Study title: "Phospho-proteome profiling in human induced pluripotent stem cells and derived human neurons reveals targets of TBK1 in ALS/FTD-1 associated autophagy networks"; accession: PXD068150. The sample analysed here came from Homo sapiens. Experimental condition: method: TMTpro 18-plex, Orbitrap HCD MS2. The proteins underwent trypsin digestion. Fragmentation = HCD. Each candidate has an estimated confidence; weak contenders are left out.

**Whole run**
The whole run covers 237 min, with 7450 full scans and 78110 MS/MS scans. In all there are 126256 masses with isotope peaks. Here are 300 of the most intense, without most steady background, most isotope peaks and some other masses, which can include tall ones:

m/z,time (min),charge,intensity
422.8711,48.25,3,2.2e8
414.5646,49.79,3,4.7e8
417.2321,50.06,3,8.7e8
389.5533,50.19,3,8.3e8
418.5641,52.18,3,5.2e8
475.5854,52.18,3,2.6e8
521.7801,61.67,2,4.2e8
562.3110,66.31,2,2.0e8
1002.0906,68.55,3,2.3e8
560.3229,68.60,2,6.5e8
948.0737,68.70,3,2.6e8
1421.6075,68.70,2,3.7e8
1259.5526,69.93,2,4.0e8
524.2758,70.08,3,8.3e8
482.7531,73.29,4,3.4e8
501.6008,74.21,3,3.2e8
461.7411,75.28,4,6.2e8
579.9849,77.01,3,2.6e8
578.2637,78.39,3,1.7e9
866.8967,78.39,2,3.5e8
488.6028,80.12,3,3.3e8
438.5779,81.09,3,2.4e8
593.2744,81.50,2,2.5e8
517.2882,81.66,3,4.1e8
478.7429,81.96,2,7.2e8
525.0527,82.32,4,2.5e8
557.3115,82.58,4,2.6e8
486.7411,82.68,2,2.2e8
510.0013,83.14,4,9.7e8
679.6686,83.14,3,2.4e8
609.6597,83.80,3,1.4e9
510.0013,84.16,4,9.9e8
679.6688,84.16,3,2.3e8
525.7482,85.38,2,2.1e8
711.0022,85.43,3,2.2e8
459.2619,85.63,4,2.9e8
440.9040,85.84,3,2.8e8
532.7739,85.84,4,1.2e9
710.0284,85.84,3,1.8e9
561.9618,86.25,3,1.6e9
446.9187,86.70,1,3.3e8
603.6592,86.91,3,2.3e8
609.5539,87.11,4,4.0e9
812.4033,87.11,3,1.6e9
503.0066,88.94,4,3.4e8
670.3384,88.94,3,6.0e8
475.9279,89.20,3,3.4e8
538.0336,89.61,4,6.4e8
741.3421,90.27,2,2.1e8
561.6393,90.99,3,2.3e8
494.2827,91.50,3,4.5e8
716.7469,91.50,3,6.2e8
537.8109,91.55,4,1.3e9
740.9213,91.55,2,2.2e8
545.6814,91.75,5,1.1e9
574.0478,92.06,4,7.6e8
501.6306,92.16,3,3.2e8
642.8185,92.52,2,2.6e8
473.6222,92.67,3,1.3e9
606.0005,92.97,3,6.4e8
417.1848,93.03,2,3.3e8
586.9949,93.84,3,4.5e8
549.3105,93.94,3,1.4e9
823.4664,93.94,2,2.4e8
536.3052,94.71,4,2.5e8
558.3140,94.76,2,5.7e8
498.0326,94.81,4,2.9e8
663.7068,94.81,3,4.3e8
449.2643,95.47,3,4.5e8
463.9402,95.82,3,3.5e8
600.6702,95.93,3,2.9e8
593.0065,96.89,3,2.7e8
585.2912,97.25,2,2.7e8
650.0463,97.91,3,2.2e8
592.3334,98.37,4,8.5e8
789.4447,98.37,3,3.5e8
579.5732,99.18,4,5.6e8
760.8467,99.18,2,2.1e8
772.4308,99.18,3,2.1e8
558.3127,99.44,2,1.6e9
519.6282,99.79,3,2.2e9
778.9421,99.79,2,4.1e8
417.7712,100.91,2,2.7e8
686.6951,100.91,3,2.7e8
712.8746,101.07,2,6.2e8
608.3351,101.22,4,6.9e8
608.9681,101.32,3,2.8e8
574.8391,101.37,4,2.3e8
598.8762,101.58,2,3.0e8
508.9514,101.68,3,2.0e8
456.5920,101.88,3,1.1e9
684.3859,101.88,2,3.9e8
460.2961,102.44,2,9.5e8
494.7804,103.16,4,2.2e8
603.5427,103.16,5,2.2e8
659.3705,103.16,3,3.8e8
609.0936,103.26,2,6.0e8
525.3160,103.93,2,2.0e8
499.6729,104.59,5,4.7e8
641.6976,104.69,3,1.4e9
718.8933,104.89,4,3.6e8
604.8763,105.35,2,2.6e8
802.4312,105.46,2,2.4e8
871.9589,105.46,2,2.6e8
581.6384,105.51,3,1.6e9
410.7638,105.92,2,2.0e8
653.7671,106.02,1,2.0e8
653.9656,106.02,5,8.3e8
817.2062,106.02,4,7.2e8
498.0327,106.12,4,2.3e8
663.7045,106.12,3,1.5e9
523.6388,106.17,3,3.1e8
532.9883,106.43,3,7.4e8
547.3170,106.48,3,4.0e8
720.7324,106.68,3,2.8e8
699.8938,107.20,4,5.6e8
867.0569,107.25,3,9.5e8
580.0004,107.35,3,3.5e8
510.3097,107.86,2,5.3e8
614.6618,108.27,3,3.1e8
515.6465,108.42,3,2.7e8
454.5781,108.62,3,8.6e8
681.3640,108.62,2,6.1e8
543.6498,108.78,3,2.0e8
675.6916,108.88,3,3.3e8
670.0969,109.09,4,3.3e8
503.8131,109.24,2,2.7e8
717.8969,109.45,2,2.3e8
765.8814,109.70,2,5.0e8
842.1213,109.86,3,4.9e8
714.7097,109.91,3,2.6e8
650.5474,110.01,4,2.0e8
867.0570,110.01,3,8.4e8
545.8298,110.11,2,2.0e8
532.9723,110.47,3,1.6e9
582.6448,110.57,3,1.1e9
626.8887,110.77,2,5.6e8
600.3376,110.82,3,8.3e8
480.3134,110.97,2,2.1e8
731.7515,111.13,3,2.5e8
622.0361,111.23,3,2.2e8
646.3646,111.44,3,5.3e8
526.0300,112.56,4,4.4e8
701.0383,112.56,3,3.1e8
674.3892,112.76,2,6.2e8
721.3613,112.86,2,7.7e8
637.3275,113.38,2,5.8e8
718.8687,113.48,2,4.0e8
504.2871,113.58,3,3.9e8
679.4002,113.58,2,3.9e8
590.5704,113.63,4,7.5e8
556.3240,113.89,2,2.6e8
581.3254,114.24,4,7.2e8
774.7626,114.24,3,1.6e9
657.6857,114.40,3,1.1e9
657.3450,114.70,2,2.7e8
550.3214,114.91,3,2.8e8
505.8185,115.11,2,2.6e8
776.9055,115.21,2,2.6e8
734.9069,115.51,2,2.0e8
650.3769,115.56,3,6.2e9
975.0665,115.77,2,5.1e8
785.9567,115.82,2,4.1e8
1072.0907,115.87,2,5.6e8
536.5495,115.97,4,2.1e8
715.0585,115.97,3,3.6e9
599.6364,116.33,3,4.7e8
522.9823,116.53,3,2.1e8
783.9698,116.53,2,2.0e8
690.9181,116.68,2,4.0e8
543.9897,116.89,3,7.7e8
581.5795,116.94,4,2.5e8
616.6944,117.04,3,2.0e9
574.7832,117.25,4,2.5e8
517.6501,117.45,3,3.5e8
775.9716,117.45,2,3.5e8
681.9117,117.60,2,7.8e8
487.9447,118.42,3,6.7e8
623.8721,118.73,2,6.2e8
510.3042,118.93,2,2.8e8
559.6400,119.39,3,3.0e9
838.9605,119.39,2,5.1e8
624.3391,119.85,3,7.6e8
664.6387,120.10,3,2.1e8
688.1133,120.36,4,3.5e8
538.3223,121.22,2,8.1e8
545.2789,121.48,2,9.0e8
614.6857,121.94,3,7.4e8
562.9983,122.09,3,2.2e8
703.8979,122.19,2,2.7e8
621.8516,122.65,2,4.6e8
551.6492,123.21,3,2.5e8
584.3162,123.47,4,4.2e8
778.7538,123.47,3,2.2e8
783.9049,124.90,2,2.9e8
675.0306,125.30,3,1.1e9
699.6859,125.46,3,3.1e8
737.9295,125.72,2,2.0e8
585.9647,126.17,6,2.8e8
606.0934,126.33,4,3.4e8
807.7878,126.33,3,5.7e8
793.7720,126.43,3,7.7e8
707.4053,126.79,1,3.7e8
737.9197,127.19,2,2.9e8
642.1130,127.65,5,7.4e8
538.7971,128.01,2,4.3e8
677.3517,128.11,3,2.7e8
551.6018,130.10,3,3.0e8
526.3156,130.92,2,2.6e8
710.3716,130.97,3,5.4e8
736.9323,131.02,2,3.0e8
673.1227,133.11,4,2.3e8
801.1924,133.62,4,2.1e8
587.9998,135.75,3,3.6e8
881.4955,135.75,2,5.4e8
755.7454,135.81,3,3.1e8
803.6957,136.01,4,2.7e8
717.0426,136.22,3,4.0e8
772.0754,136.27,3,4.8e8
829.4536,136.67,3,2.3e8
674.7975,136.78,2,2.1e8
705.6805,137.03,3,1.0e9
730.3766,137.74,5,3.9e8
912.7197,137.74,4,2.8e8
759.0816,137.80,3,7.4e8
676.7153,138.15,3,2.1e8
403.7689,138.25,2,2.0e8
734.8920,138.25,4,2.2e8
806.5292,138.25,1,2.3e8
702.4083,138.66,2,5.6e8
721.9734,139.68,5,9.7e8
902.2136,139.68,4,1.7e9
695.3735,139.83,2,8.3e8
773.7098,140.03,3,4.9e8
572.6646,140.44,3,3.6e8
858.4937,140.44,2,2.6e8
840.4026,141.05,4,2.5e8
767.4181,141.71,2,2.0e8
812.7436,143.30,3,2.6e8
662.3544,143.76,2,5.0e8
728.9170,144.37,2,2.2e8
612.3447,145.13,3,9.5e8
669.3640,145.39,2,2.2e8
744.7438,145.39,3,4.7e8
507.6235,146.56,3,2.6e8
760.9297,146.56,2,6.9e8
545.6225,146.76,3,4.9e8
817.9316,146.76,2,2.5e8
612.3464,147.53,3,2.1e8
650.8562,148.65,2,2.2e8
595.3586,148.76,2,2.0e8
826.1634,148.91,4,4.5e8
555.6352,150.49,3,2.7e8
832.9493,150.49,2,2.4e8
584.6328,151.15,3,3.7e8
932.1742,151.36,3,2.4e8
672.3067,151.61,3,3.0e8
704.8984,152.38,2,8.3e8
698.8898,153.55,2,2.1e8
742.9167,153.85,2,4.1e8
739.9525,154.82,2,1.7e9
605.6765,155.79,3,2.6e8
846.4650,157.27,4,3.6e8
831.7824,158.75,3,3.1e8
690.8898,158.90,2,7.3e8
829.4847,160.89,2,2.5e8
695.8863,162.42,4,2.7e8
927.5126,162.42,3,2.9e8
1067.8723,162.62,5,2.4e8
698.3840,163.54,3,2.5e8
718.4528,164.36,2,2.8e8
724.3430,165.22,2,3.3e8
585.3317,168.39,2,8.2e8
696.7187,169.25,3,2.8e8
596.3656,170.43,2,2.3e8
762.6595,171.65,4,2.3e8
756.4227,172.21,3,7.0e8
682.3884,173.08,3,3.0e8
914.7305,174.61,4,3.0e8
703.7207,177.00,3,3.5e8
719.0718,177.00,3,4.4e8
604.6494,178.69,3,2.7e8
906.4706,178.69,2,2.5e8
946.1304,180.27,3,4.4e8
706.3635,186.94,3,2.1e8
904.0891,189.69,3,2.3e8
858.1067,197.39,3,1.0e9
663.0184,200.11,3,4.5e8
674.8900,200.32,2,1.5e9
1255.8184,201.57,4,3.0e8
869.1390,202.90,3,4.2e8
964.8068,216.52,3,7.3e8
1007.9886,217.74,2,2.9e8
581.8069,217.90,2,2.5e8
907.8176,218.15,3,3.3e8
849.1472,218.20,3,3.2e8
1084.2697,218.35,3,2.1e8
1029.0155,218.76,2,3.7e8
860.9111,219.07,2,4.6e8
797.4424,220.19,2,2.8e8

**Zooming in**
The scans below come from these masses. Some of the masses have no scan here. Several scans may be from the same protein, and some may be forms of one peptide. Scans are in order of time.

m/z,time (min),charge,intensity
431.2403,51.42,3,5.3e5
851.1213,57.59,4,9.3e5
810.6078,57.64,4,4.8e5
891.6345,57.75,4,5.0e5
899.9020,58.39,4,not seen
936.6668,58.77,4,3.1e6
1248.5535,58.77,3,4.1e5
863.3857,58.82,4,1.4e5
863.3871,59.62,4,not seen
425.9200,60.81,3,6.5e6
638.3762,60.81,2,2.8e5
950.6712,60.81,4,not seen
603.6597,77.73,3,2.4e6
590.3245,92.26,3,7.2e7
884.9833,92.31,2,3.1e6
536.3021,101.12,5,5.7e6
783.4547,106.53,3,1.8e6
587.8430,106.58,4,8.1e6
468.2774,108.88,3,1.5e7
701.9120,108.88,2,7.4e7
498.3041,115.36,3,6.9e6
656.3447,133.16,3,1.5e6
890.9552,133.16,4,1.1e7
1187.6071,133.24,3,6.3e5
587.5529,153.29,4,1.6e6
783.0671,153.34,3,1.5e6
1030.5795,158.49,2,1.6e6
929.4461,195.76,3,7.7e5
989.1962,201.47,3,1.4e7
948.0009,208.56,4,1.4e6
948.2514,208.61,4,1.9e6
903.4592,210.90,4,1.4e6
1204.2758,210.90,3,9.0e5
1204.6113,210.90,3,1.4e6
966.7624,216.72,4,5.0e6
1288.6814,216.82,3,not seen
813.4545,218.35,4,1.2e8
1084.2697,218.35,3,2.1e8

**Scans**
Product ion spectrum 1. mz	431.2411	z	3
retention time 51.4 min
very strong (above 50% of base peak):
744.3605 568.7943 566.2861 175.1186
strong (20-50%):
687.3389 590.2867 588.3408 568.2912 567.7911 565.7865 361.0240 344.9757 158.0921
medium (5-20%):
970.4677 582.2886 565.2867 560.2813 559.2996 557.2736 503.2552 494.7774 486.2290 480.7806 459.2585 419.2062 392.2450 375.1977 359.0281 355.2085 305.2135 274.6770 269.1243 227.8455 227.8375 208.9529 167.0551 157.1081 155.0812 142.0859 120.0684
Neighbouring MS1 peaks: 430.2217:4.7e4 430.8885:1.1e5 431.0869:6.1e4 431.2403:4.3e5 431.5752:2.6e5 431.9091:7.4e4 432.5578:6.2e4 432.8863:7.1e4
Peak identities: y1 +R (175.1186), y3 +AE (375.1977), y4 +Q (503.2552), y5 +S (590.2867), y6 +P (687.3389), y7 +G (744.3605), b1 +[TMTpro]-S (392.2450), b2^2 +R (274.6770), b6^2 (459.2585), b7^2 +A (494.7774), b8^2 +E (559.2996), y1-H2O (157.1081), y1-NH3 (158.0921), y4-NH3 (486.2290), b3-NH3 (588.3408), GP internal (155.0812), tag ion (305.2135)
Sequence: [TMTpro]-SRGPSQAER (secure)
Protein: Membrane-associated phosphatidylinositol transfer protein 1 (PITPNM1, O00562)

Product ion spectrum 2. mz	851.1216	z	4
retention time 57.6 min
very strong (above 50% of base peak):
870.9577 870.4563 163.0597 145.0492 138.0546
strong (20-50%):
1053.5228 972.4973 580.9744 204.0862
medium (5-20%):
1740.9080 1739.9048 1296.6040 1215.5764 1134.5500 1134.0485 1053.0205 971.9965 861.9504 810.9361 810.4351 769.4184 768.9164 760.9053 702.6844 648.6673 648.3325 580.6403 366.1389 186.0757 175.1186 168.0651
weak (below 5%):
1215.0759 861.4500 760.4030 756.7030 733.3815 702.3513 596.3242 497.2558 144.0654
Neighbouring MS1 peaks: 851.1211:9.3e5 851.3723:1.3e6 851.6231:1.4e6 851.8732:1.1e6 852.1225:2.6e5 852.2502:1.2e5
Peak identities: y1 +R (175.1186), y4 +QGH (497.2558), y5 +V (596.3242), y6 +H (733.3815), ox HexNAc fragment (138.0546), ox HexNAc fragment (144.0654), ox HexNAc-2H2O (168.0651), ox HexNAc-H2O (186.0757), ox HexNAc (204.0862), ox HexHexNAc (366.1389), Y1^3 (580.6403), Y2^3 (648.3325), Y3^3 (702.3513), Y0^2 (768.9164), Y1^2 (870.4563), Y2^2 (971.9965), Y3^2 (1053.0205), Y4^2 (1134.0485), Y5^2 (1215.0759), Y1 (1739.9048), Y1^3+i (580.9744), Y2^3+i (648.6673), Y3^3+i (702.6844), Y0^2+i (769.4184), Y1^2+i (870.9577), Y2^2+i (972.4973), Y4^2+i (1134.5500), Y5^2+i (1215.5764), Y1+i (1740.9080)
Sequence: [TMTpro]-GN[Glycan:HexNAc2Hex9]VTQHVQGHR (probable)
Protein: Metal cation symporter ZIP14 (SLC39A14, Q15043)

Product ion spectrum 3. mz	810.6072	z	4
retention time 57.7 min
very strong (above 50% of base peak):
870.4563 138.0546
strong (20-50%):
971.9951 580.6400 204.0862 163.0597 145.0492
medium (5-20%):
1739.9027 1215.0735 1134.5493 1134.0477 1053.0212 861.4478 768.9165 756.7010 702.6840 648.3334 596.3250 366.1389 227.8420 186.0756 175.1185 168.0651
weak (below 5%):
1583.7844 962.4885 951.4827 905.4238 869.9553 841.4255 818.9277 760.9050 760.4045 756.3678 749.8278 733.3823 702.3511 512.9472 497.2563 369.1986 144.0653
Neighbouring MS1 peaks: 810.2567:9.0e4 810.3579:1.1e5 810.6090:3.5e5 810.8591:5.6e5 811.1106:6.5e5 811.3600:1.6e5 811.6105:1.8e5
Peak identities: y1 +R (175.1185), y3 +GH (369.1986), y4 +Q (497.2563), y5 +V (596.3250), y6 +H (733.3823), y7 +Q (861.4478), y8 +T (962.4885), ox HexNAc fragment (138.0546), ox HexNAc fragment (144.0653), ox HexNAc-2H2O (168.0651), ox HexNAc-H2O (186.0756), ox HexNAc (204.0862), ox HexHexNAc (366.1389), Y0^3 (512.9472), Y1^3 (580.6400), Y2^3 (648.3334), Y3^3 (702.3511), Y4^3 (756.3678), Y0^2 (768.9165), Y1^2 (870.4563), Y2^2 (971.9951), Y3^2 (1053.0212), Y4^2 (1134.0477), Y5^2 (1215.0735), Y1 (1739.9027), Y3^3+i (702.6840), Y4^3+i (756.7010), Y4^2+i (1134.5493)
Sequence: [TMTpro]-GN[Glycan:HexNAc2Hex8]VTQHVQGHR (probable)
Protein: Metal cation symporter ZIP14 (SLC39A14, Q15043)

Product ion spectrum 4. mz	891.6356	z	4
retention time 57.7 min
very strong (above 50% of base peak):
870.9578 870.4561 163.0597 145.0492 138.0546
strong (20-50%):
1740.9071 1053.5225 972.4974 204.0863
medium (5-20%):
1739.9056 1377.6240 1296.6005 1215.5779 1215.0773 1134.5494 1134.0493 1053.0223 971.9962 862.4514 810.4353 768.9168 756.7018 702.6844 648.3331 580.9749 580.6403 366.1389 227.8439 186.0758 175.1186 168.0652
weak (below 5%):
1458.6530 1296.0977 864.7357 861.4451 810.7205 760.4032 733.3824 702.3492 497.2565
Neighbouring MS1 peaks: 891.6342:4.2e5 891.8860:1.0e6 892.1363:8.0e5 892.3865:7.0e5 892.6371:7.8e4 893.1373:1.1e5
Peak identities: y1 +R (175.1186), y4 +QGH (497.2565), y6 +HV (733.3824), y7 +Q (861.4451), ox HexNAc fragment (138.0546), ox HexNAc-2H2O (168.0652), ox HexNAc-H2O (186.0758), ox HexNAc (204.0863), ox HexHexNAc (366.1389), Y1^3 (580.6403), Y2^3 (648.3331), Y3^3 (702.3492), Y0^2 (768.9168), Y1^2 (870.4561), Y2^2 (971.9962), Y3^2 (1053.0223), Y4^2 (1134.0493), Y5^2 (1215.0773), Y1 (1739.9056), Y1^3+i (580.9749), Y3^3+i (702.6844), Y1^2+i (870.9578), Y2^2+i (972.4974), Y3^2+i (1053.5225), Y5^2+i (1215.5779), Y1+i (1740.9071)
Sequence: [TMTpro]-GN[Glycan:HexNAc2Hex10]VTQHVQGHR (probable)
Protein: Metal cation symporter ZIP14 (SLC39A14, Q15043)

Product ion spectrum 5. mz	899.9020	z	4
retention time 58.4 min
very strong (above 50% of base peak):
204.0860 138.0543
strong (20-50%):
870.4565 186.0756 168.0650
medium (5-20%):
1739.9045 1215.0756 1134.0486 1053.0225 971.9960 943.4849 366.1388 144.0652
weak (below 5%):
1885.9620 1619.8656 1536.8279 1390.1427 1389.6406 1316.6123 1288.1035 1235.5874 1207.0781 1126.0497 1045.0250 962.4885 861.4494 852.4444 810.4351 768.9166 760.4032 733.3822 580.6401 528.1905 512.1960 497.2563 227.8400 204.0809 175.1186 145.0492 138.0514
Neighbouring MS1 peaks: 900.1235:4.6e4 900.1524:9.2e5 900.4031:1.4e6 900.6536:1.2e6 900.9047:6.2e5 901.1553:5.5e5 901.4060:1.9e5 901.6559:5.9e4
Peak identities: y1 +R (175.1186), y4 +QGH (497.2563), y6 +HV (733.3822), y7 +Q (861.4494), y8 +T (962.4885), ox HexNAc fragment (138.0543), ox HexNAc fragment (144.0652), ox HexNAc-2H2O (168.0650), ox HexNAc-H2O (186.0756), ox HexNAc (204.0860), ox HexHexNAc (366.1388), ox HexHexNAcFuc (512.1960), ox Hex2HexNAc (528.1905), Y1^3 (580.6401), Y0^2 (768.9166), Y1^2 (870.4565), Y1+Fuc^2 (943.4849), Y2^2 (971.9960), Y2+Fuc^2 (1045.0250), Y3^2 (1053.0225), Y4^2 (1134.0486), Y5^2 (1215.0756), Y0 (1536.8279), Y1 (1739.9045), Y1+Fuc (1885.9620)
Sequence: [TMTpro]-GNVTQHVQGHR, glycosylated (about 2060 Da of glycan, composition uncertain) (probable)
Protein: Metal cation symporter ZIP14 (SLC39A14, Q15043)

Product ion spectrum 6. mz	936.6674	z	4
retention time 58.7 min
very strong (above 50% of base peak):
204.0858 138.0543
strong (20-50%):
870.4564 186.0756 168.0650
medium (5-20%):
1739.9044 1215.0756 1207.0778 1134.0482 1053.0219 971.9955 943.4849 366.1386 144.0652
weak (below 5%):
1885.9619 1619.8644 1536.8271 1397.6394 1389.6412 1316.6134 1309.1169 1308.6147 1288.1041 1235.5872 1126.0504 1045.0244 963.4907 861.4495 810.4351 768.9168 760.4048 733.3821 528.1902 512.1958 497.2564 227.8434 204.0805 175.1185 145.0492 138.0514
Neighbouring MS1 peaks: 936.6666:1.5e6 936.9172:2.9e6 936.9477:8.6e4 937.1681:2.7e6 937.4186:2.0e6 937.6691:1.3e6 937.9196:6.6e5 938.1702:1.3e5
Peak identities: y1 +R (175.1185), y4 +QGH (497.2564), y6 +HV (733.3821), y7 +Q (861.4495), ox HexNAc fragment (138.0543), ox HexNAc fragment (144.0652), ox HexNAc-2H2O (168.0650), ox HexNAc-H2O (186.0756), ox HexNAc (204.0858), ox HexHexNAc (366.1386), ox HexHexNAcFuc (512.1958), ox Hex2HexNAc (528.1902), Y0^2 (768.9168), Y1^2 (870.4564), Y1+Fuc^2 (943.4849), Y2^2 (971.9955), Y2+Fuc^2 (1045.0244), Y3^2 (1053.0219), Y4^2 (1134.0482), Y5^2 (1215.0756), Y0 (1536.8271), Y1 (1739.9044), Y1+Fuc (1885.9619)
Sequence: [TMTpro]-GNVTQHVQGHR carrying about 2206 Da of N-glycan of unsettled composition, taking the precursor as the M+1 isotope peak (probable)
Protein: Metal cation symporter ZIP14 (SLC39A14, Q15043)

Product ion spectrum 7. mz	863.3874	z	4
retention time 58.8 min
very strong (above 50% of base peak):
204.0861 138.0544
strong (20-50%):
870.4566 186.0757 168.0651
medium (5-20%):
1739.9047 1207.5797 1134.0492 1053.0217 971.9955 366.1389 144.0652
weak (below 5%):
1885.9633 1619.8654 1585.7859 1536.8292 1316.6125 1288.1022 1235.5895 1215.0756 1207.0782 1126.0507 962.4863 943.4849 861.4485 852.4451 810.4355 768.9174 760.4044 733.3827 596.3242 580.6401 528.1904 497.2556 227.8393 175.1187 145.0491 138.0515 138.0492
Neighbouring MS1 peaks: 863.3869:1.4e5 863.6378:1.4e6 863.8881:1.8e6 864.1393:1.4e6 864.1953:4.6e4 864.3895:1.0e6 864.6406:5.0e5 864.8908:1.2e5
Peak identities: y1 +R (175.1187), y4 +QGH (497.2556), y5 +V (596.3242), y6 +H (733.3827), y7 +Q (861.4485), y8 +T (962.4863), ox HexNAc fragment (138.0544), ox HexNAc fragment (144.0652), ox HexNAc-2H2O (168.0651), ox HexNAc-H2O (186.0757), ox HexNAc (204.0861), ox HexHexNAc (366.1389), ox Hex2HexNAc (528.1904), Y1^3 (580.6401), Y0^2 (768.9174), Y1^2 (870.4566), Y2^2 (971.9955), Y3^2 (1053.0217), Y4^2 (1134.0492), Y5^2 (1215.0756), Y0 (1536.8292), Y1 (1739.9047)
Sequence: [TMTpro]-GNVTQHVQGHR, glycosylated (about 1914 Da of glycan, composition uncertain) (probable)
Protein: Metal cation symporter ZIP14 (SLC39A14, Q15043)

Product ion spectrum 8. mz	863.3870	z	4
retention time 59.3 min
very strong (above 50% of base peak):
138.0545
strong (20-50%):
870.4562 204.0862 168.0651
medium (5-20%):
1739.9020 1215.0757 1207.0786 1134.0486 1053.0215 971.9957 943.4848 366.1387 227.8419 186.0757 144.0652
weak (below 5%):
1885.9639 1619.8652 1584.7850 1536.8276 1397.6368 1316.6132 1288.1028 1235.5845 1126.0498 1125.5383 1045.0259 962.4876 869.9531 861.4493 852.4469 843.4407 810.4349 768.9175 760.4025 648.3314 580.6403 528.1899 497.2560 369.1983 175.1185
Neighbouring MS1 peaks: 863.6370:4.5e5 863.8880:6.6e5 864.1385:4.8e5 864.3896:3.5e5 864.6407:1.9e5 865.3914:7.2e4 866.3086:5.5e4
Peak identities: y1 +R (175.1185), y3 +GH (369.1983), y4 +Q (497.2560), y7 +QHV (861.4493), y8 +T (962.4876), ox HexNAc fragment (138.0545), ox HexNAc fragment (144.0652), ox HexNAc-2H2O (168.0651), ox HexNAc-H2O (186.0757), ox HexNAc (204.0862), ox HexHexNAc (366.1387), ox Hex2HexNAc (528.1899), Y1^3 (580.6403), Y2^3 (648.3314), Y0^2 (768.9175), Y1^2 (870.4562), Y2^2 (971.9957), Y3^2 (1053.0215), Y4^2 (1134.0486), Y5^2 (1215.0757), Y0 (1536.8276), Y1 (1739.9020)
Sequence: [TMTpro]-GNVTQHVQGHR carrying about 1914 Da of N-glycan of unsettled composition (probable)
Protein: Metal cation symporter ZIP14 (SLC39A14, Q15043)

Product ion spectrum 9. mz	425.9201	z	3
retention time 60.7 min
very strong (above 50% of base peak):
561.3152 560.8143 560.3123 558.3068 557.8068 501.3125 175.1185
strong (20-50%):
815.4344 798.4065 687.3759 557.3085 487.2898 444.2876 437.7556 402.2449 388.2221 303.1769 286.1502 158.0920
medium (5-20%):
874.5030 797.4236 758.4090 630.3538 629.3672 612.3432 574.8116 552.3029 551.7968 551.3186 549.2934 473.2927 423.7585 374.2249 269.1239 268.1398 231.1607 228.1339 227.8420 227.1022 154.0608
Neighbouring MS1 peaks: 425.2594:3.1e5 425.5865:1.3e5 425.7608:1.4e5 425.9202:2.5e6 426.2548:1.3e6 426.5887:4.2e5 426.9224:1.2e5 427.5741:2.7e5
Peak identities: y1 +R (175.1185), y2 +Q (303.1769), y3 +V (402.2449), y4 +V (501.3125), y5 +E (630.3538), y6 +G (687.3759), y7 +Q (815.4344), b1^2 +[TMTpro]-R (231.1607), b4^2 +QGE (388.2221), b5 +V (874.5030), b5^2 (437.7556), b6^2 +V (487.2898), b7^2 +Q (551.3186), y1-NH3 (158.0920), y2-NH3 (286.1502), y5-H2O (612.3432), y7-H2O (797.4236), y7-NH3 (798.4065), b3-NH3 (629.3672), b4-NH3 (758.4090), VQ internal (228.1339)
Sequence: [TMTpro]-RQGEVVQR (secure)
Protein: Negative elongation factor B (NELFB, Q8WX92)

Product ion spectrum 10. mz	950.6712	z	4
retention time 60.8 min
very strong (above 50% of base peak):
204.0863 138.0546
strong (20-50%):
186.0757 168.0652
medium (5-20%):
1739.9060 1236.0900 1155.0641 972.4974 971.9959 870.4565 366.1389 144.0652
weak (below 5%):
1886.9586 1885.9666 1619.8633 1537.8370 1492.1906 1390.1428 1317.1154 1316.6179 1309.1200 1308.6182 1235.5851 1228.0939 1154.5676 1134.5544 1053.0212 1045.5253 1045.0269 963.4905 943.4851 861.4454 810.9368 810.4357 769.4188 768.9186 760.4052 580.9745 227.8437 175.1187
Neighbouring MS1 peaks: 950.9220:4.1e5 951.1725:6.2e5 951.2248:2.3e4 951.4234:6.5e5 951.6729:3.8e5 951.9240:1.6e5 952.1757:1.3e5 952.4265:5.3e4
Peak identities: y1 +R (175.1187), y7 (861.4454), ox HexNAc fragment (138.0546), ox HexNAc fragment (144.0652), ox HexNAc-2H2O (168.0652), ox HexNAc-H2O (186.0757), ox HexNAc (204.0863), ox HexHexNAc (366.1389), Y0^2 (768.9186), Y1^2 (870.4565), Y1+Fuc^2 (943.4851), Y2^2 (971.9959), Y2+Fuc^2 (1045.0269), Y3^2 (1053.0212), Y1 (1739.9060), Y1+Fuc (1885.9666), Y0^2+i (769.4188), Y2^2+i (972.4974), Y2+Fuc^2+i (1045.5253), Y1+Fuc+i (1886.9586)
Sequence: [TMTpro]-GNVTQHVQGHR with an N-glycan of about 2263 Da, composition not settled (probable)
Protein: Metal cation symporter ZIP14 (SLC39A14, Q15043)

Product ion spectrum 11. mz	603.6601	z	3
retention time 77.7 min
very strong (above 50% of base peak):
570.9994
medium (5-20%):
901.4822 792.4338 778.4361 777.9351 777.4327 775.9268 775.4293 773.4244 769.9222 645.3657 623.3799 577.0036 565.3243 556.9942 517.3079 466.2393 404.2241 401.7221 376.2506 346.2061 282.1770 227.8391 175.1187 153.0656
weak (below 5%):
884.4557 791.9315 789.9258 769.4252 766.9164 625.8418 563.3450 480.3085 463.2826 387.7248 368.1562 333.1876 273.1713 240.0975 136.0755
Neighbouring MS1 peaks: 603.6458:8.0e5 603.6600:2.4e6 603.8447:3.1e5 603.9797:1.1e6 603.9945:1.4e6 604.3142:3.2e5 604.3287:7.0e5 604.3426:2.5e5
Peak identities: no assignments
Sequence: none found

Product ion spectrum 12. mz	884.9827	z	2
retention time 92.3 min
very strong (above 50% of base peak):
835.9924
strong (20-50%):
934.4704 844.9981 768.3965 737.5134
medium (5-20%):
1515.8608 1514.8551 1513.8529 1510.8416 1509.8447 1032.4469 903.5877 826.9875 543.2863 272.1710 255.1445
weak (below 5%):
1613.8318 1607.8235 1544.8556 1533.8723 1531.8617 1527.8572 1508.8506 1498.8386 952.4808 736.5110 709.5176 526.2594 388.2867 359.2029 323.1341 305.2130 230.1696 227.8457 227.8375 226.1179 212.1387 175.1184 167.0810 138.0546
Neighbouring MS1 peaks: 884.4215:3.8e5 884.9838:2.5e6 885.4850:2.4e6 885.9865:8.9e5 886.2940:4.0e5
Peak identities: y1 +R (175.1184), y2 +P (272.1710), y3 +S (359.2029), y5 +PS (543.2863), y7 +PQ (768.3965), y9 +PS[Phospho] (1032.4469), b1 +[TMTpro]-K[TMTpro] (737.5134), y2-NH3 (255.1445), y5-NH3 (526.2594), y9-H3PO4 (934.4704), b3-H3PO4 (903.5877), a1 (709.5176), prec-H3PO4^2 (835.9924), PQ internal (226.1179), tag ion (305.2130)
Sequence: [TMTpro]-K[TMTpro]PS[Phospho]PQPSSPR (secure)
Protein: Cyclin-K (CCNK, O75909)

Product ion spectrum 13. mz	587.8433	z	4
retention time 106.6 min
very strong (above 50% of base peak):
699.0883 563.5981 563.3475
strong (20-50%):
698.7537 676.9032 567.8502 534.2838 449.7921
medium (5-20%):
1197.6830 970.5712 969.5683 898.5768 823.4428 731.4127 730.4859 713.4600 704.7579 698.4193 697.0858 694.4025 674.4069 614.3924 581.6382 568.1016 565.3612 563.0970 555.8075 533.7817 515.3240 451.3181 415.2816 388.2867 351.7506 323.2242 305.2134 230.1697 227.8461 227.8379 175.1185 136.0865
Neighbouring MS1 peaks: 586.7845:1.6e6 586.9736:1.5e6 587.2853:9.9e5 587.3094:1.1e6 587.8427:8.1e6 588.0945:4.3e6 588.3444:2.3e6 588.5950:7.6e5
Peak identities: y1 +K[TMTpro] (451.3181), y2 +N (565.3612), y3 +E (694.4025), y4 +E (823.4428), y6^2 +PK[TMTpro] (676.9032), b4 (730.4859), b5^2 +V (415.2816), b2-NH3 (515.3240), b3-NH3 (614.3924), b4-NH3 (713.4600), b6-H3PO4 (898.5768), b6-H3PO4^2 (449.7921), prec-H3PO4^4 (563.3475), tag ion (305.2134), prec-H3PO4^4+i (563.5981)
Sequence: [TMTpro]-RAVVVS[Phospho]PK[TMTpro]EENK[TMTpro] (secure)
Protein: Cyclin-K (CCNK, O75909)

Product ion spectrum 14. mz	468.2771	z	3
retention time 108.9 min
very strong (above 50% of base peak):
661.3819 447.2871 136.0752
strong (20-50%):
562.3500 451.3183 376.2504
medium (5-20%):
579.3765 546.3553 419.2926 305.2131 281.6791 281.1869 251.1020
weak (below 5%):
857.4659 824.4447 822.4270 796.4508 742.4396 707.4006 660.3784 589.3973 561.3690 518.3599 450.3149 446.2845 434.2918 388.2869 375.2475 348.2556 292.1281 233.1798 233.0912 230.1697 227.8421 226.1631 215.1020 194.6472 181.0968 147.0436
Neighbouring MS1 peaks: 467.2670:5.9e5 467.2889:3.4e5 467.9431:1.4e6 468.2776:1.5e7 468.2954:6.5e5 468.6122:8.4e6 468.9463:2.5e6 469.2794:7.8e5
Peak identities: y1 +K[TMTpro] (451.3183), y1^2 (226.1631), y2 +Q (579.3765), y3 +Y (742.4396), y4 +D (857.4659), b1 +[TMTpro]-A (376.2504), b2 +A (447.2871), b3 +V (546.3553), b4 +D (661.3819), b5 +Y (824.4447), y1-NH3 (434.2918), y2-H2O (561.3690), y2-NH3 (562.3500), y2-NH3^2 (281.6791), a1 (348.2556), a2 (419.2926), a3 (518.3599), a5 (796.4508), VD internal (215.1020), YQ internal (292.1281), imm. Y (136.0752), tag ion (305.2131)
Sequence: [TMTpro]-AAVDYQK[TMTpro] (secure)
Protein: S-adenosylmethionine synthase isoform type-2 (MAT2A, P31153)

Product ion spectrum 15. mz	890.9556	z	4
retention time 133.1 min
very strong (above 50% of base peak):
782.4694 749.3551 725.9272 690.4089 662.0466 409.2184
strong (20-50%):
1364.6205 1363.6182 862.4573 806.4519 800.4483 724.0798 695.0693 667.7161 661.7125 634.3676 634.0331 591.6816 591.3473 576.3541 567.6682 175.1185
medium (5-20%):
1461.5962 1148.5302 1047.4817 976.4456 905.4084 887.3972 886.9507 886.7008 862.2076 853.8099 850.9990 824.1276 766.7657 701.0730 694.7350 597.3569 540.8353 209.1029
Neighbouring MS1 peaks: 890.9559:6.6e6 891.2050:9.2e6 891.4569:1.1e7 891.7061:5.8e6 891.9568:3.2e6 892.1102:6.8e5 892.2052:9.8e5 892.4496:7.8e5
Peak identities: y1 +R (175.1185), y3 +AY (409.2184), y6 +PQD (749.3551), y13 (1461.5962), b4^2 (540.8353), b5^2 +A (576.3541), b7^2 +LD (690.4089), b8^2 +A (725.9272), b9^2 +L (782.4694), b10^2 +H (850.9990), b10^3 (567.6682), b11^3 +A (591.3473), b12^3 +Q (634.0331), b13^3 +T (667.7161), y8-H3PO4 (905.4084), y9-H3PO4 (976.4456), y10-H3PO4 (1047.4817), y11-H3PO4 (1148.5302), y13-H3PO4 (1363.6182), prec-NH3^4 (886.7008), HA internal (209.1029), b11^3+i (591.6816), b12^3+i (634.3676), prec-NH3^4+i (886.9507), y13-H3PO4+i (1364.6205)
Sequence: [TMTpro]-K[TMTpro]NQTALDALHAQTVSQTAASS[Phospho]PQDAYR (probable) / [TMTpro]-K[TMTpro]NQTALDALHAQTVSQTAAS[Phospho]SPQDAYR (outside chance)
Positional isomers that this scan does not fully resolve.
Protein: Histone-lysine N-methyltransferase, H3 lysine-79 specific (DOT1L, Q8TEK3)

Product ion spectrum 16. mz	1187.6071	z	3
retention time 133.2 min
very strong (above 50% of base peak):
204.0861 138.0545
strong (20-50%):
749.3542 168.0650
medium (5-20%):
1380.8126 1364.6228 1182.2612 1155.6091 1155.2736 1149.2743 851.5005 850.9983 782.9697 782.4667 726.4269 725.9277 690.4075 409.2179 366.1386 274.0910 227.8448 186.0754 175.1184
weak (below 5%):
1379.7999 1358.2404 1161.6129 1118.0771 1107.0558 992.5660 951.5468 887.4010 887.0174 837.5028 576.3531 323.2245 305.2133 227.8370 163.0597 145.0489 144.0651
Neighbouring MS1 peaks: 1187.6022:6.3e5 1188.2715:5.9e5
Same neutral mass as scan 15, at another charge and at about the same time. Shared peaks include that scan's b5^2, b7^2, b8^2, b9^2, b10^2, y1, y3 and y6.
Peak identities: y1 +R (175.1184), y3 +AY (409.2179), y6 +PQD (749.3542), b5^2 (576.3531), b7 +LD (1379.7999), b7^2 (690.4075), b8^2 +A (725.9277), b9^2 +L (782.4667), b10^2 +H (850.9983), tag ion (305.2133), b8^2+i (726.4269), b9^2+i (782.9697), b10^2+i (851.5005)
Sequence: [TMTpro]-K[TMTpro]NQTALDALHAQTVSQTAASS[Phospho]PQDAYR (uncertain) / [TMTpro]-K[TMTpro]NQTALDALHAQTVS[Phospho]QTAASSPQDAYR (outside chance) / [TMTpro]-K[TMTpro]NQTALDALHAQTVSQTAAS[Phospho]SPQDAYR (outside chance) / [TMTpro]-K[TMTpro]NQTALDALHAQTVSQT[Phospho]AASSPQDAYR (outside chance)
Positional isomers that this scan does not fully resolve.
Protein: Histone-lysine N-methyltransferase, H3 lysine-79 specific (DOT1L, Q8TEK3)

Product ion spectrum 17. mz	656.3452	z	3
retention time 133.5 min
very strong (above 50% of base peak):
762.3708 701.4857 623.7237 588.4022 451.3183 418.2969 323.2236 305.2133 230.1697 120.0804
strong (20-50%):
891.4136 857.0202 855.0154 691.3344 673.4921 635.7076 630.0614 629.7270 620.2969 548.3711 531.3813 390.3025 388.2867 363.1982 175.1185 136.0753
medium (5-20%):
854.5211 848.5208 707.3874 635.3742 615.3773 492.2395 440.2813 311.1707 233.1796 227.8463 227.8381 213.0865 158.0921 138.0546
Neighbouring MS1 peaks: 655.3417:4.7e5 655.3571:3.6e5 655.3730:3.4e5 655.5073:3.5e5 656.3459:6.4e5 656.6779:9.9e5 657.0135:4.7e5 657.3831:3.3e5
Peak identities: y1 +R (175.1185), y3 +ST (363.1982), y4 +E (492.2395), y5 +Q (620.2969), y6 +A (691.3344), y7 +A (762.3708), y8 +E (891.4136), b1 +[TMTpro]-L (418.2969), b2 +I (531.3813), b3 +G (588.4022), b4 +L (701.4857), b5 +M[Oxidation] (848.5208), y1-NH3 (158.0921), a1 (390.3025), a4 (673.4921), tag ion (305.2133)
Sequence: [TMTpro]-LIGLM[Oxidation]NNEAAQESTR (secure)
Protein: Serine/threonine-protein kinase VRK2 (VRK2, Q86Y07)

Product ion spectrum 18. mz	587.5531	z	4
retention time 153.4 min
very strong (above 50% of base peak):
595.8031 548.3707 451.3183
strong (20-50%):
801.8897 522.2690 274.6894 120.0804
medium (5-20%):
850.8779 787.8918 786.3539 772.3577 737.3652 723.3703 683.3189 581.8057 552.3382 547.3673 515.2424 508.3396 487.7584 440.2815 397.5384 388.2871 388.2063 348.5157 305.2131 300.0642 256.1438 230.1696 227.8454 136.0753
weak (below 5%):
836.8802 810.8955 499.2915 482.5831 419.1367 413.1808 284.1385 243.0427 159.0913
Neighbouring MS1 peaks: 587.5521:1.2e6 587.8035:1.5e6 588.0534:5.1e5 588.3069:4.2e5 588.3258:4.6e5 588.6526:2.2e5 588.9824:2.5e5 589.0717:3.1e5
Peak identities: y1 +K[TMTpro] (451.3183), y2 +P (548.3707), y2^2 (274.6894), b2 +[TMTpro]-GH (499.2915), b6^2 (487.7584), b10^2 (786.3539), b11^2 +E (850.8779), b7-H3PO4^2 (522.2690), b8-H3PO4^2 (595.8031), b10-H3PO4^2 (737.3652), b11-H3PO4^2 (801.8897), PW-CO internal (256.1438), PW internal (284.1385), PWE internal (413.1808), imm. F (120.0804), imm. W (159.0913), tag ion (305.2131)
Sequence: [TMTpro]-GHFGRDS[Phospho]FPWEVPK[TMTpro] (secure)
Protein: S-adenosylmethionine synthase isoform type-2 (MAT2A, P31153)

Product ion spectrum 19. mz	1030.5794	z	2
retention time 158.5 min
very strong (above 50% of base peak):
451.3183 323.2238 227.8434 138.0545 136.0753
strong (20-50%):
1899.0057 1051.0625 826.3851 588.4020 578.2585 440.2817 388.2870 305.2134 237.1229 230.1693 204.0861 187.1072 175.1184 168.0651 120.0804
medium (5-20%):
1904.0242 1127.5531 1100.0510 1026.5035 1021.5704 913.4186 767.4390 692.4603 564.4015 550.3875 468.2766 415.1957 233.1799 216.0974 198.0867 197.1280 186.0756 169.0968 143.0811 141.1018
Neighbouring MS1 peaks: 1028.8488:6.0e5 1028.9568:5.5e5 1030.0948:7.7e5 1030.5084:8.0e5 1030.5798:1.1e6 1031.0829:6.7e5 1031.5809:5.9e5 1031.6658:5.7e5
Peak identities: y1 +K[TMTpro] (451.3183), y2 +L (564.4015), y3 +Q (692.4603), b1 +[TMTpro]-Y (468.2766), b5 (826.3851), b6 +S (913.4186), b7 +L (1026.5035), b8 +T (1127.5531), a1 (440.2817), prec-H2O^2 (1021.5704), imm. Y (136.0753), tag ion (305.2134)
Sequence: [TMTpro]-YGEGDSLTLQQLK[TMTpro] (secure)
Protein: Metal cation symporter ZIP14 (SLC39A14, Q15043)

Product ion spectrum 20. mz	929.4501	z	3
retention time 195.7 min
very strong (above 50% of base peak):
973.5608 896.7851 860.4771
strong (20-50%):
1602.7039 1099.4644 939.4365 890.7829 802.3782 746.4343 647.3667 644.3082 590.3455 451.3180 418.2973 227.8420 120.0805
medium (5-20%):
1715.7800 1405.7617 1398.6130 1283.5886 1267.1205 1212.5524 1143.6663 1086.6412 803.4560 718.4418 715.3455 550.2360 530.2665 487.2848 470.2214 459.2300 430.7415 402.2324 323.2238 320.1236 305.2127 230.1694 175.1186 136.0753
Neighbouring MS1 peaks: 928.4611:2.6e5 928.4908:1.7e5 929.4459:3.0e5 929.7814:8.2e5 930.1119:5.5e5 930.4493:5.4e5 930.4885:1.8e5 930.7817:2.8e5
Peak identities: y1 +R (175.1186), b1 +[TMTpro]-I (418.2973), b3 +GD (590.3455), b4 +G (647.3667), b5 +V (746.4343), b6 +G (803.4560), b7 +G (860.4771), b8 +I (973.5608), b9 +L (1086.6412), b10 +G (1143.6663), b12 +FD (1405.7617), y5-H3PO4 (459.2300), y6-H3PO4 (530.2665), y7-H3PO4 (644.3082), y8-H3PO4 (715.3455), y9-H3PO4 (802.3782), y10-H3PO4 (939.4365), y10-H3PO4^2 (470.2214), y11-H3PO4 (1099.4644), y11-H3PO4^2 (550.2360), y12-H3PO4 (1212.5524), y13-H3PO4 (1283.5886), y14-H3PO4 (1398.6130), y16-H3PO4 (1602.7039), y17-H3PO4 (1715.7800), a5 (718.4418), prec-H3PO4^3 (896.7851), GFD internal (320.1236), imm. F (120.0805), tag ion (305.2127)
Sequence: [TMTpro]-IGDGVGGILGFDALC[Carbamidomethyl]HSANAGTGS[Phospho]R (favoured) / [TMTpro]-IGDGVGGILGFDALC[Carbamidomethyl]HSANAGT[Phospho]GSR (outside chance)
Positional isomers that this scan does not fully resolve.
Protein: Membrane-associated phosphatidylinositol transfer protein 1 (PITPNM1, O00562)

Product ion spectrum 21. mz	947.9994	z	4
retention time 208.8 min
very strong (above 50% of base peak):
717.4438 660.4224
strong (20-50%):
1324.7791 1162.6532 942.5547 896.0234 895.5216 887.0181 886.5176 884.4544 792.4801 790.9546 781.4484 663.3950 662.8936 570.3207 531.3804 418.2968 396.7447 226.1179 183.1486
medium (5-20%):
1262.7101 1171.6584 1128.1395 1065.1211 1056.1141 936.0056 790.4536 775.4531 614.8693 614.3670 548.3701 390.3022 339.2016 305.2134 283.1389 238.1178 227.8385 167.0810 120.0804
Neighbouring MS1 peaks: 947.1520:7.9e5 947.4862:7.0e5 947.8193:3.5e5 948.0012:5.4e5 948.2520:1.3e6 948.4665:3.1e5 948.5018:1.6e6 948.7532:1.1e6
Peak identities: y7 (792.4801), y7^2 (396.7447), y11^2 (614.3670), y12 +P (1324.7791), y12^2 (662.8936), y15^2 +PAS (790.4536), y17^2 +PI (895.5216), b1 +[TMTpro]-I (418.2968), b2 +L (531.3804), b3 +E (660.4224), b4 +G (717.4438), b6 +PQ (942.5547), y7-NH3 (775.4531), y15-H2O^2 (781.4484), y17-H2O^2 (886.5176), y20-NH3^2 (1056.1141), a1 (390.3022), PQ internal (226.1179), GPQ internal (283.1389), PLQ internal (339.2016), tag ion (305.2134), y11^2+i (614.8693), y12^2+i (663.3950), y15^2+i (790.9546), y17-H2O^2+i (887.0181), y17^2+i (896.0234)
Sequence: [TMTpro]-ILEGPQQS[Phospho]LSGS[Phospho]PLQPIPASPPPQIPPGLRPR (outside chance) / [TMTpro]-ILEGPQQS[Phospho]LSGSPLQPIPAS[Phospho]PPPQIPPGLRPR (outside chance) / [TMTpro]-ILEGPQQS[Phospho]LS[Phospho]GSPLQPIPASPPPQIPPGLRPR (outside chance) / [TMTpro]-ILEGPQQSLSGS[Phospho]PLQPIPAS[Phospho]PPPQIPPGLRPR (outside chance)
Positional isomers that this scan does not fully resolve.
Protein: DNA-directed RNA polymerase I subunit RPA34 (POLR1G, O15446)

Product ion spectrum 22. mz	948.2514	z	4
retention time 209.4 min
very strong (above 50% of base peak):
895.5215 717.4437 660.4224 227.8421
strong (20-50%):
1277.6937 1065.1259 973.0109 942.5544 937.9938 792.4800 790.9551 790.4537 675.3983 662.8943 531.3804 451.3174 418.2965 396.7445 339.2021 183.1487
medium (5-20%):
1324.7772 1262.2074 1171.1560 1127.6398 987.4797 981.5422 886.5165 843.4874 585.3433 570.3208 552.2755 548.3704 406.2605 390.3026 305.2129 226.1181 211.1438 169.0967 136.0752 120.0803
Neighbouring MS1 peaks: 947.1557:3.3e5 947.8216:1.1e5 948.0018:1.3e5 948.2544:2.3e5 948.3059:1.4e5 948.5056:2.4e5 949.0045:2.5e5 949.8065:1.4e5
Peak identities: y7 (792.4800), y7^2 (396.7445), y12 (1324.7772), y12^2 (662.8943), y15^2 +PAS (790.4537), y17^2 +PI (895.5215), b1 +[TMTpro]-I (418.2965), b2 +L (531.3804), b3 +E (660.4224), b4 +G (717.4437), b6 +PQ (942.5544), y17-H2O^2 (886.5165), y22-H3PO4^2 (1127.6398), y23-H3PO4^2 (1171.1560), a1 (390.3026), PA internal (169.0967), PL-CO internal (183.1487), PL internal (211.1438), PQ internal (226.1181), PLQ internal (339.2021), tag ion (305.2129), y15^2+i (790.9551)
Sequence: [TMTpro]-ILEGPQQS[Phospho]LSGS[Phospho]PLQPIPASPPPQIPPGLRPR as its M+1 isotope (favoured)
Protein: DNA-directed RNA polymerase I subunit RPA34 (POLR1G, O15446), if the peptide is right

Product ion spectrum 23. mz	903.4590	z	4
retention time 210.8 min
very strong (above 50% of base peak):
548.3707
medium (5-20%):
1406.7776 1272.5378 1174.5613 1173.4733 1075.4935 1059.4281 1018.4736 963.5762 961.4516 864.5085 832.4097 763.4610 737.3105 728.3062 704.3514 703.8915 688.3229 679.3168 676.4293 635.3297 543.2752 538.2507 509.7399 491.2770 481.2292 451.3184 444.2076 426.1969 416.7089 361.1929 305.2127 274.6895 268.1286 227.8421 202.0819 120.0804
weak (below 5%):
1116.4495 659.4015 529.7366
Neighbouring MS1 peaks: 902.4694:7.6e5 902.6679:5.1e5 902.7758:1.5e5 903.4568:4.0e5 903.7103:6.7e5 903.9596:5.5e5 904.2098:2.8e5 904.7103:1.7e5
Peak identities: y1 +K[TMTpro] (451.3184), y2 +P (548.3707), y2^2 (274.6895), y3 +Q (676.4293), y4 +S (763.4610), y5 +T (864.5085), y6 +V (963.5762), y11 (1406.7776), y11^2 (703.8915), b2 +[TMTpro]-GE (491.2770), b4 +SG (635.3297), b7 +S[Phospho]QE (1059.4281), b8 +G (1116.4495), b9 +G (1173.4733), b10 +V (1272.5378), y3-NH3 (659.4015), b5-H3PO4 (704.3514), b6-H3PO4 (832.4097), b7-H3PO4 (961.4516), b8-H3PO4 (1018.4736), b9-H3PO4 (1075.4935), b10-H3PO4 (1174.5613), NS internal (202.0819), PSTSA internal (444.2076), PSTSAV internal (543.2752), imm. F (120.0804), tag ion (305.2127)
Sequence: [TMTpro]-GESGS[Phospho]QEGGVNSFSTLIGLPSTSAVTSQPK[TMTpro] (probable) / [TMTpro]-GES[Phospho]GSQEGGVNSFSTLIGLPSTSAVTSQPK[TMTpro] (outside chance)
Positional isomers that this scan does not fully resolve.
Protein: Protein AF-10 (MLLT10, P55197)

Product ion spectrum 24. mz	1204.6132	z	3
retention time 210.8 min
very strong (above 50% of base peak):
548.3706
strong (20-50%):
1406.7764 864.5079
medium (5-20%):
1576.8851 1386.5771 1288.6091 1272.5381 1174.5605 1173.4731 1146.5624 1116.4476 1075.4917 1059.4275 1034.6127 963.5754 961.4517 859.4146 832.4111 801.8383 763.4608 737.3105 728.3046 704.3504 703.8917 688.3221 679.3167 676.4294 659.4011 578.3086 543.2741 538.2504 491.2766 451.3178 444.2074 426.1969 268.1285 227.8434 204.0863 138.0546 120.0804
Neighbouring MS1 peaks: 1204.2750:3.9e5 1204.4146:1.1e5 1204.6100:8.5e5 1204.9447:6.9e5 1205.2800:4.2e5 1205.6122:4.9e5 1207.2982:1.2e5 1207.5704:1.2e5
Peak identities: y1 +K[TMTpro] (451.3178), y2 +P (548.3706), y3 +Q (676.4294), y4 +S (763.4608), y5 +T (864.5079), y6 +V (963.5754), y7 +A (1034.6127), y11 (1406.7764), y11^2 (703.8917), y13 +GL (1576.8851), b2 +[TMTpro]-GE (491.2766), b3 +S (578.3086), b7 (1059.4275), b8 +G (1116.4476), b9 +G (1173.4731), b10 +V (1272.5381), b11 +N (1386.5771), y3-NH3 (659.4011), b5-H3PO4 (704.3504), b6-H3PO4 (832.4111), b7-H3PO4 (961.4517), b9-H3PO4 (1075.4917), b10-H3PO4 (1174.5605), b11-H3PO4 (1288.6091), PSTSA internal (444.2074), PSTSAV internal (543.2741), imm. F (120.0804)
Sequence: [TMTpro]-GESGS[Phospho]QEGGVNSFSTLIGLPSTSAVTSQPK[TMTpro] as its M+1 isotope (probable)
Protein: Protein AF-10 (MLLT10, P55197)

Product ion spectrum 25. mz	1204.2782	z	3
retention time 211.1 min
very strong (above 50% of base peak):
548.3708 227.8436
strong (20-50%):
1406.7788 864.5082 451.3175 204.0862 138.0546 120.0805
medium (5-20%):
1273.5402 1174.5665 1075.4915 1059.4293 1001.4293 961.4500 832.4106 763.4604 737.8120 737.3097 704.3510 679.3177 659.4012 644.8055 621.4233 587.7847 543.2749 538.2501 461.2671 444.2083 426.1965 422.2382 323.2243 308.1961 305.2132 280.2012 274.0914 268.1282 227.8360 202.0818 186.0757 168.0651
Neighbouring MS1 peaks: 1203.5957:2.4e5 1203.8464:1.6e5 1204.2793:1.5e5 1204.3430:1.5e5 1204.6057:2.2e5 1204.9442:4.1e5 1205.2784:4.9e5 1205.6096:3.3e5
Same neutral mass as scan 23, in a different charge state and at about the same time. Recurring here: that scan's b7, y1, y2, y4, y5 and y11.
Peak identities: y1 +K[TMTpro] (451.3175), y2 +P (548.3708), y4 +SQ (763.4604), y5 +T (864.5082), y11 (1406.7788), b7 (1059.4293), y3-NH3 (659.4012), b5-H3PO4 (704.3510), b6-H3PO4 (832.4106), b7-H3PO4 (961.4500), b9-H3PO4 (1075.4915), b10-H3PO4 (1174.5665), PSTSA internal (444.2083), PSTSAV internal (543.2749), imm. F (120.0805), tag ion (305.2132)
Sequence: [TMTpro]-GESGS[Phospho]QEGGVNSFSTLIGLPSTSAVTSQPK[TMTpro] (favoured) / [TMTpro]-GES[Phospho]GSQEGGVNSFSTLIGLPSTSAVTSQPK[TMTpro] (outside chance)
Positional isomers that this scan does not fully resolve.
Protein: Protein AF-10 (MLLT10, P55197)

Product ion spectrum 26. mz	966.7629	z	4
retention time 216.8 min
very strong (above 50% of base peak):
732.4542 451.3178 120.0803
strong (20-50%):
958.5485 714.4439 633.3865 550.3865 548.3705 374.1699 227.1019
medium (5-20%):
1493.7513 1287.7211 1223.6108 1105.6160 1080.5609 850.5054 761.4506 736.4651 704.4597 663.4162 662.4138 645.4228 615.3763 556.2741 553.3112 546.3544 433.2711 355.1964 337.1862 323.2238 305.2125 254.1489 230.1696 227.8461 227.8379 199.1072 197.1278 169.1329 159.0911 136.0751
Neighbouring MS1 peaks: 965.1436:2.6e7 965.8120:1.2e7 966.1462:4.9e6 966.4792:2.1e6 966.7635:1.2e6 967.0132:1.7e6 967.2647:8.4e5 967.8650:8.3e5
Peak identities: y1 +K[TMTpro] (451.3178), y2 +V (550.3865), y3 +W (736.4651), y4 +N (850.5054), y6 +DD (1080.5609), y10 (1493.7513), y19^2 (1223.6108), b1 +[TMTpro]-Q (433.2711), b2 +L (546.3544), b3 +S (633.3865), b4 +V (732.4542), b6 +PE (958.5485), b7 +F (1105.6160), b3-H2O (615.3763), b4-H2O (714.4439), b9-H2O (1287.7211), a4 (704.4597), VP-CO internal (169.1329), VP internal (197.1278), PE-CO internal (199.1072), PE internal (227.1019), PVG internal (254.1489), PVGT internal (355.1964), PEF internal (374.1699), imm. F (120.0803), imm. W (159.0911), tag ion (305.2125)
Sequence: [TMTpro]-QLSVPEFISLPVGTVENQQGQDIDDNWVK[TMTpro] (probable)
Protein: 45 kDa calcium-binding protein (SDF4, Q9BRK5)

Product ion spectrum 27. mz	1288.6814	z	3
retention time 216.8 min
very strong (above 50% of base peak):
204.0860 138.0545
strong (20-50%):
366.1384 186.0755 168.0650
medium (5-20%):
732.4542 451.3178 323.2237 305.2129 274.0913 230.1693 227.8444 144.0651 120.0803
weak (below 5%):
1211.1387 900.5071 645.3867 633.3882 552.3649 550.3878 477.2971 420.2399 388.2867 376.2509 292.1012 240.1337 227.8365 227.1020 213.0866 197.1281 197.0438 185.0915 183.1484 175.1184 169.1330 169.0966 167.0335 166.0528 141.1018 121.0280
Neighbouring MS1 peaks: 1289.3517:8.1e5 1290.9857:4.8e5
The same neutral mass as scan 26, in a different charge state and at about the same time. The peaks in common include scan 26's b3, b4, y1 and y2.
Peak identities: y1 +K[TMTpro] (451.3178), y2 +V (550.3878), b3 +[TMTpro]-QLS (633.3882), b4 +V (732.4542), imm. F (120.0803), tag ion (305.2129)
Sequence: [TMTpro]-QLSVPEFISLPVGTVENQQGQDIDDNWVK[TMTpro] (uncertain)
Protein: 45 kDa calcium-binding protein (SDF4, Q9BRK5), if the peptide is right

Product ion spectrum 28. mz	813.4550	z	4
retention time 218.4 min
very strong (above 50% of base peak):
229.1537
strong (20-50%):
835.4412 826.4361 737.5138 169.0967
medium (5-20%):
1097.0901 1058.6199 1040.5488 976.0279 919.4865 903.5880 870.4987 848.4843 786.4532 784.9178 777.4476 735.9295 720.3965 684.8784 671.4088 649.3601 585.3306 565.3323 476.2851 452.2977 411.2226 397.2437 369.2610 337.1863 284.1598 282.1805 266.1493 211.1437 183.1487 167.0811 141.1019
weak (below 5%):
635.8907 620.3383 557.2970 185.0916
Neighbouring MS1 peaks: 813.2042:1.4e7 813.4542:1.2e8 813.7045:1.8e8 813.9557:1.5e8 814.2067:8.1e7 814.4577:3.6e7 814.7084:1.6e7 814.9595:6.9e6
Peak identities: y2 +PL (229.1537), y4 +PA (397.2437), y6 +PA (565.3323), y9 +PSV (848.4843), y11 +PL (1058.6199), b1 +[TMTpro]-K[TMTpro] (737.5138), b1^2 (369.2610), b5^2 (585.3306), b6^2 +Q (649.3601), b7^2 +A (684.8784), b8^2 +A (720.3965), b9^2 +E (784.9178), b10^2 +T (835.4412), b12^2 +PA (919.4865), b13^2 +L (976.0279), b14^2 +E (1040.5488), b15^2 +L (1097.0901), y2-H2O (211.1437), y3-H2O (282.1805), b3-H3PO4 (903.5880), b3-H3PO4^2 (452.2977), b7-H3PO4^2 (635.8907), b8-H3PO4^2 (671.4088), b9-H3PO4^2 (735.9295), b10-H3PO4^2 (786.4532), b10-H2O^2 (826.4361), b12-H3PO4^2 (870.4987), PA-CO internal (141.1019), PS-H2O internal (167.0811), PA internal (169.0967), PS internal (185.0916), PAP internal (266.1493), PSV internal (284.1598), PAPA internal (337.1863), PALE internal (411.2226)
Sequence: [TMTpro]-K[TMTpro]PS[Phospho]PAQAAETPALELPLPSVPAPAPL (secure)
Protein: Negative elongation factor B (NELFB, Q8WX92)

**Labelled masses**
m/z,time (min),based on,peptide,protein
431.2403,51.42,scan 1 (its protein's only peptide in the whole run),[TMTpro]-SRGPSQAER,PITPNM1 (rests on one peptide)
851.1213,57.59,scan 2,[TMTpro]-GN[Glycan:HexNAc2Hex9]VTQHVQGHR,SLC39A14
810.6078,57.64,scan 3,[TMTpro]-GN[Glycan:HexNAc2Hex8]VTQHVQGHR,SLC39A14
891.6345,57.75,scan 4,[TMTpro]-GN[Glycan:HexNAc2Hex10]VTQHVQGHR,SLC39A14
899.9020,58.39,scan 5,"[TMTpro]-GNVTQHVQGHR with an N-glycan of about 2060 Da, composition not settled",SLC39A14
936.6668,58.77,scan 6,"[TMTpro]-GNVTQHVQGHR, glycosylated (about 2206 Da of glycan, composition uncertain), taking the precursor as the M+1 isotope peak",SLC39A14
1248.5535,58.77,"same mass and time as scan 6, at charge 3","[TMTpro]-GNVTQHVQGHR with an N-glycan of about 2206 Da, composition not settled, taking the precursor as the M+1 isotope peak",SLC39A14
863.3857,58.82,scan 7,[TMTpro]-GNVTQHVQGHR carrying about 1914 Da of N-glycan of unsettled composition,SLC39A14
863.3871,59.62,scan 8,"[TMTpro]-GNVTQHVQGHR, glycosylated (about 1914 Da of glycan, composition uncertain)",SLC39A14
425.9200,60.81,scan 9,[TMTpro]-RQGEVVQR,NELFB
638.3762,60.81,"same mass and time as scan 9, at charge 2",[TMTpro]-RQGEVVQR,NELFB
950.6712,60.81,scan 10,"[TMTpro]-GNVTQHVQGHR with an N-glycan of about 2263 Da, composition not settled",SLC39A14
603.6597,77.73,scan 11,unlabelled,-
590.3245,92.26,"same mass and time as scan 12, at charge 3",[TMTpro]-K[TMTpro]PS[Phospho]PQPSSPR,CCNK
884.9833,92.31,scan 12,[TMTpro]-K[TMTpro]PS[Phospho]PQPSSPR,CCNK
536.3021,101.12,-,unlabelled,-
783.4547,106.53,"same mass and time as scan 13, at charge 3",[TMTpro]-RAVVVS[Phospho]PK[TMTpro]EENK[TMTpro],CCNK
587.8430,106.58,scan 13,[TMTpro]-RAVVVS[Phospho]PK[TMTpro]EENK[TMTpro],CCNK
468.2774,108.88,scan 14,[TMTpro]-AAVDYQK[TMTpro],MAT2A
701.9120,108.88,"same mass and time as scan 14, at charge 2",[TMTpro]-AAVDYQK[TMTpro],MAT2A
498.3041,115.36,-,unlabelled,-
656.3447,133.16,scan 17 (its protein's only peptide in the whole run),[TMTpro]-LIGLM[Oxidation]NNEAAQESTR,VRK2 (rests on one peptide)
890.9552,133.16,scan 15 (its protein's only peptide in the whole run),[TMTpro]-K[TMTpro]NQTALDALHAQTVSQTAASS[Phospho]PQDAYR (site uncertain),DOT1L (rests on one peptide)
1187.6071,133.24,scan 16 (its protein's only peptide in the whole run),[TMTpro]-K[TMTpro]NQTALDALHAQTVSQTAASS[Phospho]PQDAYR (site uncertain),DOT1L (rests on one peptide)
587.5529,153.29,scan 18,[TMTpro]-GHFGRDS[Phospho]FPWEVPK[TMTpro],MAT2A
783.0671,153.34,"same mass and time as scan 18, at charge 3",[TMTpro]-GHFGRDS[Phospho]FPWEVPK[TMTpro],MAT2A
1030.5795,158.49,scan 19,[TMTpro]-YGEGDSLTLQQLK[TMTpro],SLC39A14
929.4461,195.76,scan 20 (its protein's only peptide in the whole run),[TMTpro]-IGDGVGGILGFDALC[Carbamidomethyl]HSANAGTGS[Phospho]R (site uncertain),PITPNM1 (rests on one peptide)
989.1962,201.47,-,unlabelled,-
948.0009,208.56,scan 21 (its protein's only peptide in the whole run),[TMTpro]-ILEGPQQS[Phospho]LSGS[Phospho]PLQPIPASPPPQIPPGLRPR (site uncertain),POLR1G (rests on one peptide)
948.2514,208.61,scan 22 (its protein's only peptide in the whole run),[TMTpro]-ILEGPQQS[Phospho]LSGS[Phospho]PLQPIPASPPPQIPPGLRPR as its M+1 isotope (uncertain),"POLR1G, if the peptide is right (rests on one peptide)"
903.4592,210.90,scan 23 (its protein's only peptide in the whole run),[TMTpro]-GESGS[Phospho]QEGGVNSFSTLIGLPSTSAVTSQPK[TMTpro] (site uncertain),MLLT10 (rests on one peptide)
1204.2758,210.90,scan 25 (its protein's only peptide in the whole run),[TMTpro]-GESGS[Phospho]QEGGVNSFSTLIGLPSTSAVTSQPK[TMTpro] (site uncertain),MLLT10 (rests on one peptide)
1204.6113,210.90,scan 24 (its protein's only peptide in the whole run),[TMTpro]-GESGS[Phospho]QEGGVNSFSTLIGLPSTSAVTSQPK[TMTpro] as its M+1 isotope,MLLT10 (rests on one peptide)
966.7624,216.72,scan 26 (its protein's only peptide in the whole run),[TMTpro]-QLSVPEFISLPVGTVENQQGQDIDDNWVK[TMTpro],SDF4 (rests on one peptide)
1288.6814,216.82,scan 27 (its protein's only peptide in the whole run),[TMTpro]-QLSVPEFISLPVGTVENQQGQDIDDNWVK[TMTpro] (uncertain),"SDF4, if the peptide is right (rests on one peptide)"
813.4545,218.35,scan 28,[TMTpro]-K[TMTpro]PS[Phospho]PAQAAETPALELPLPSVPAPAPL,NELFB
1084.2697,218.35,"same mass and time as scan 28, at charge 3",[TMTpro]-K[TMTpro]PS[Phospho]PAQAAETPALELPLPSVPAPAPL,NELFB

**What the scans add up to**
- Scans 1 and 20: 2 peptides of Membrane-associated phosphatidylinositol transfer protein 1 (PITPNM1, O00562). These scans cover residues 562-586 and 1210-1218 of its 1244 residues.
- Scans 2, 3, 4, 5, 6, 7, 8, 10 and 19: 2 peptides of Metal cation symporter ZIP14 (SLC39A14, Q15043). These scans cover residues 51-63 and 76-86 of its 492 residues.
- Scans 9 and 28: 2 peptides of Negative elongation factor B (NELFB, Q8WX92). These scans cover residues 196-203 and 555-580 of its 580 residues.
- Scans 12 and 13: 2 peptides of Cyclin-K (CCNK, O75909). These scans cover residues 322-331 and 335-346 of its 580 residues.
- Scans 14 and 18: 2 peptides of S-adenosylmethionine synthase isoform type-2 (MAT2A, P31153). These scans cover residues 75-81 and 378-391 of its 395 residues.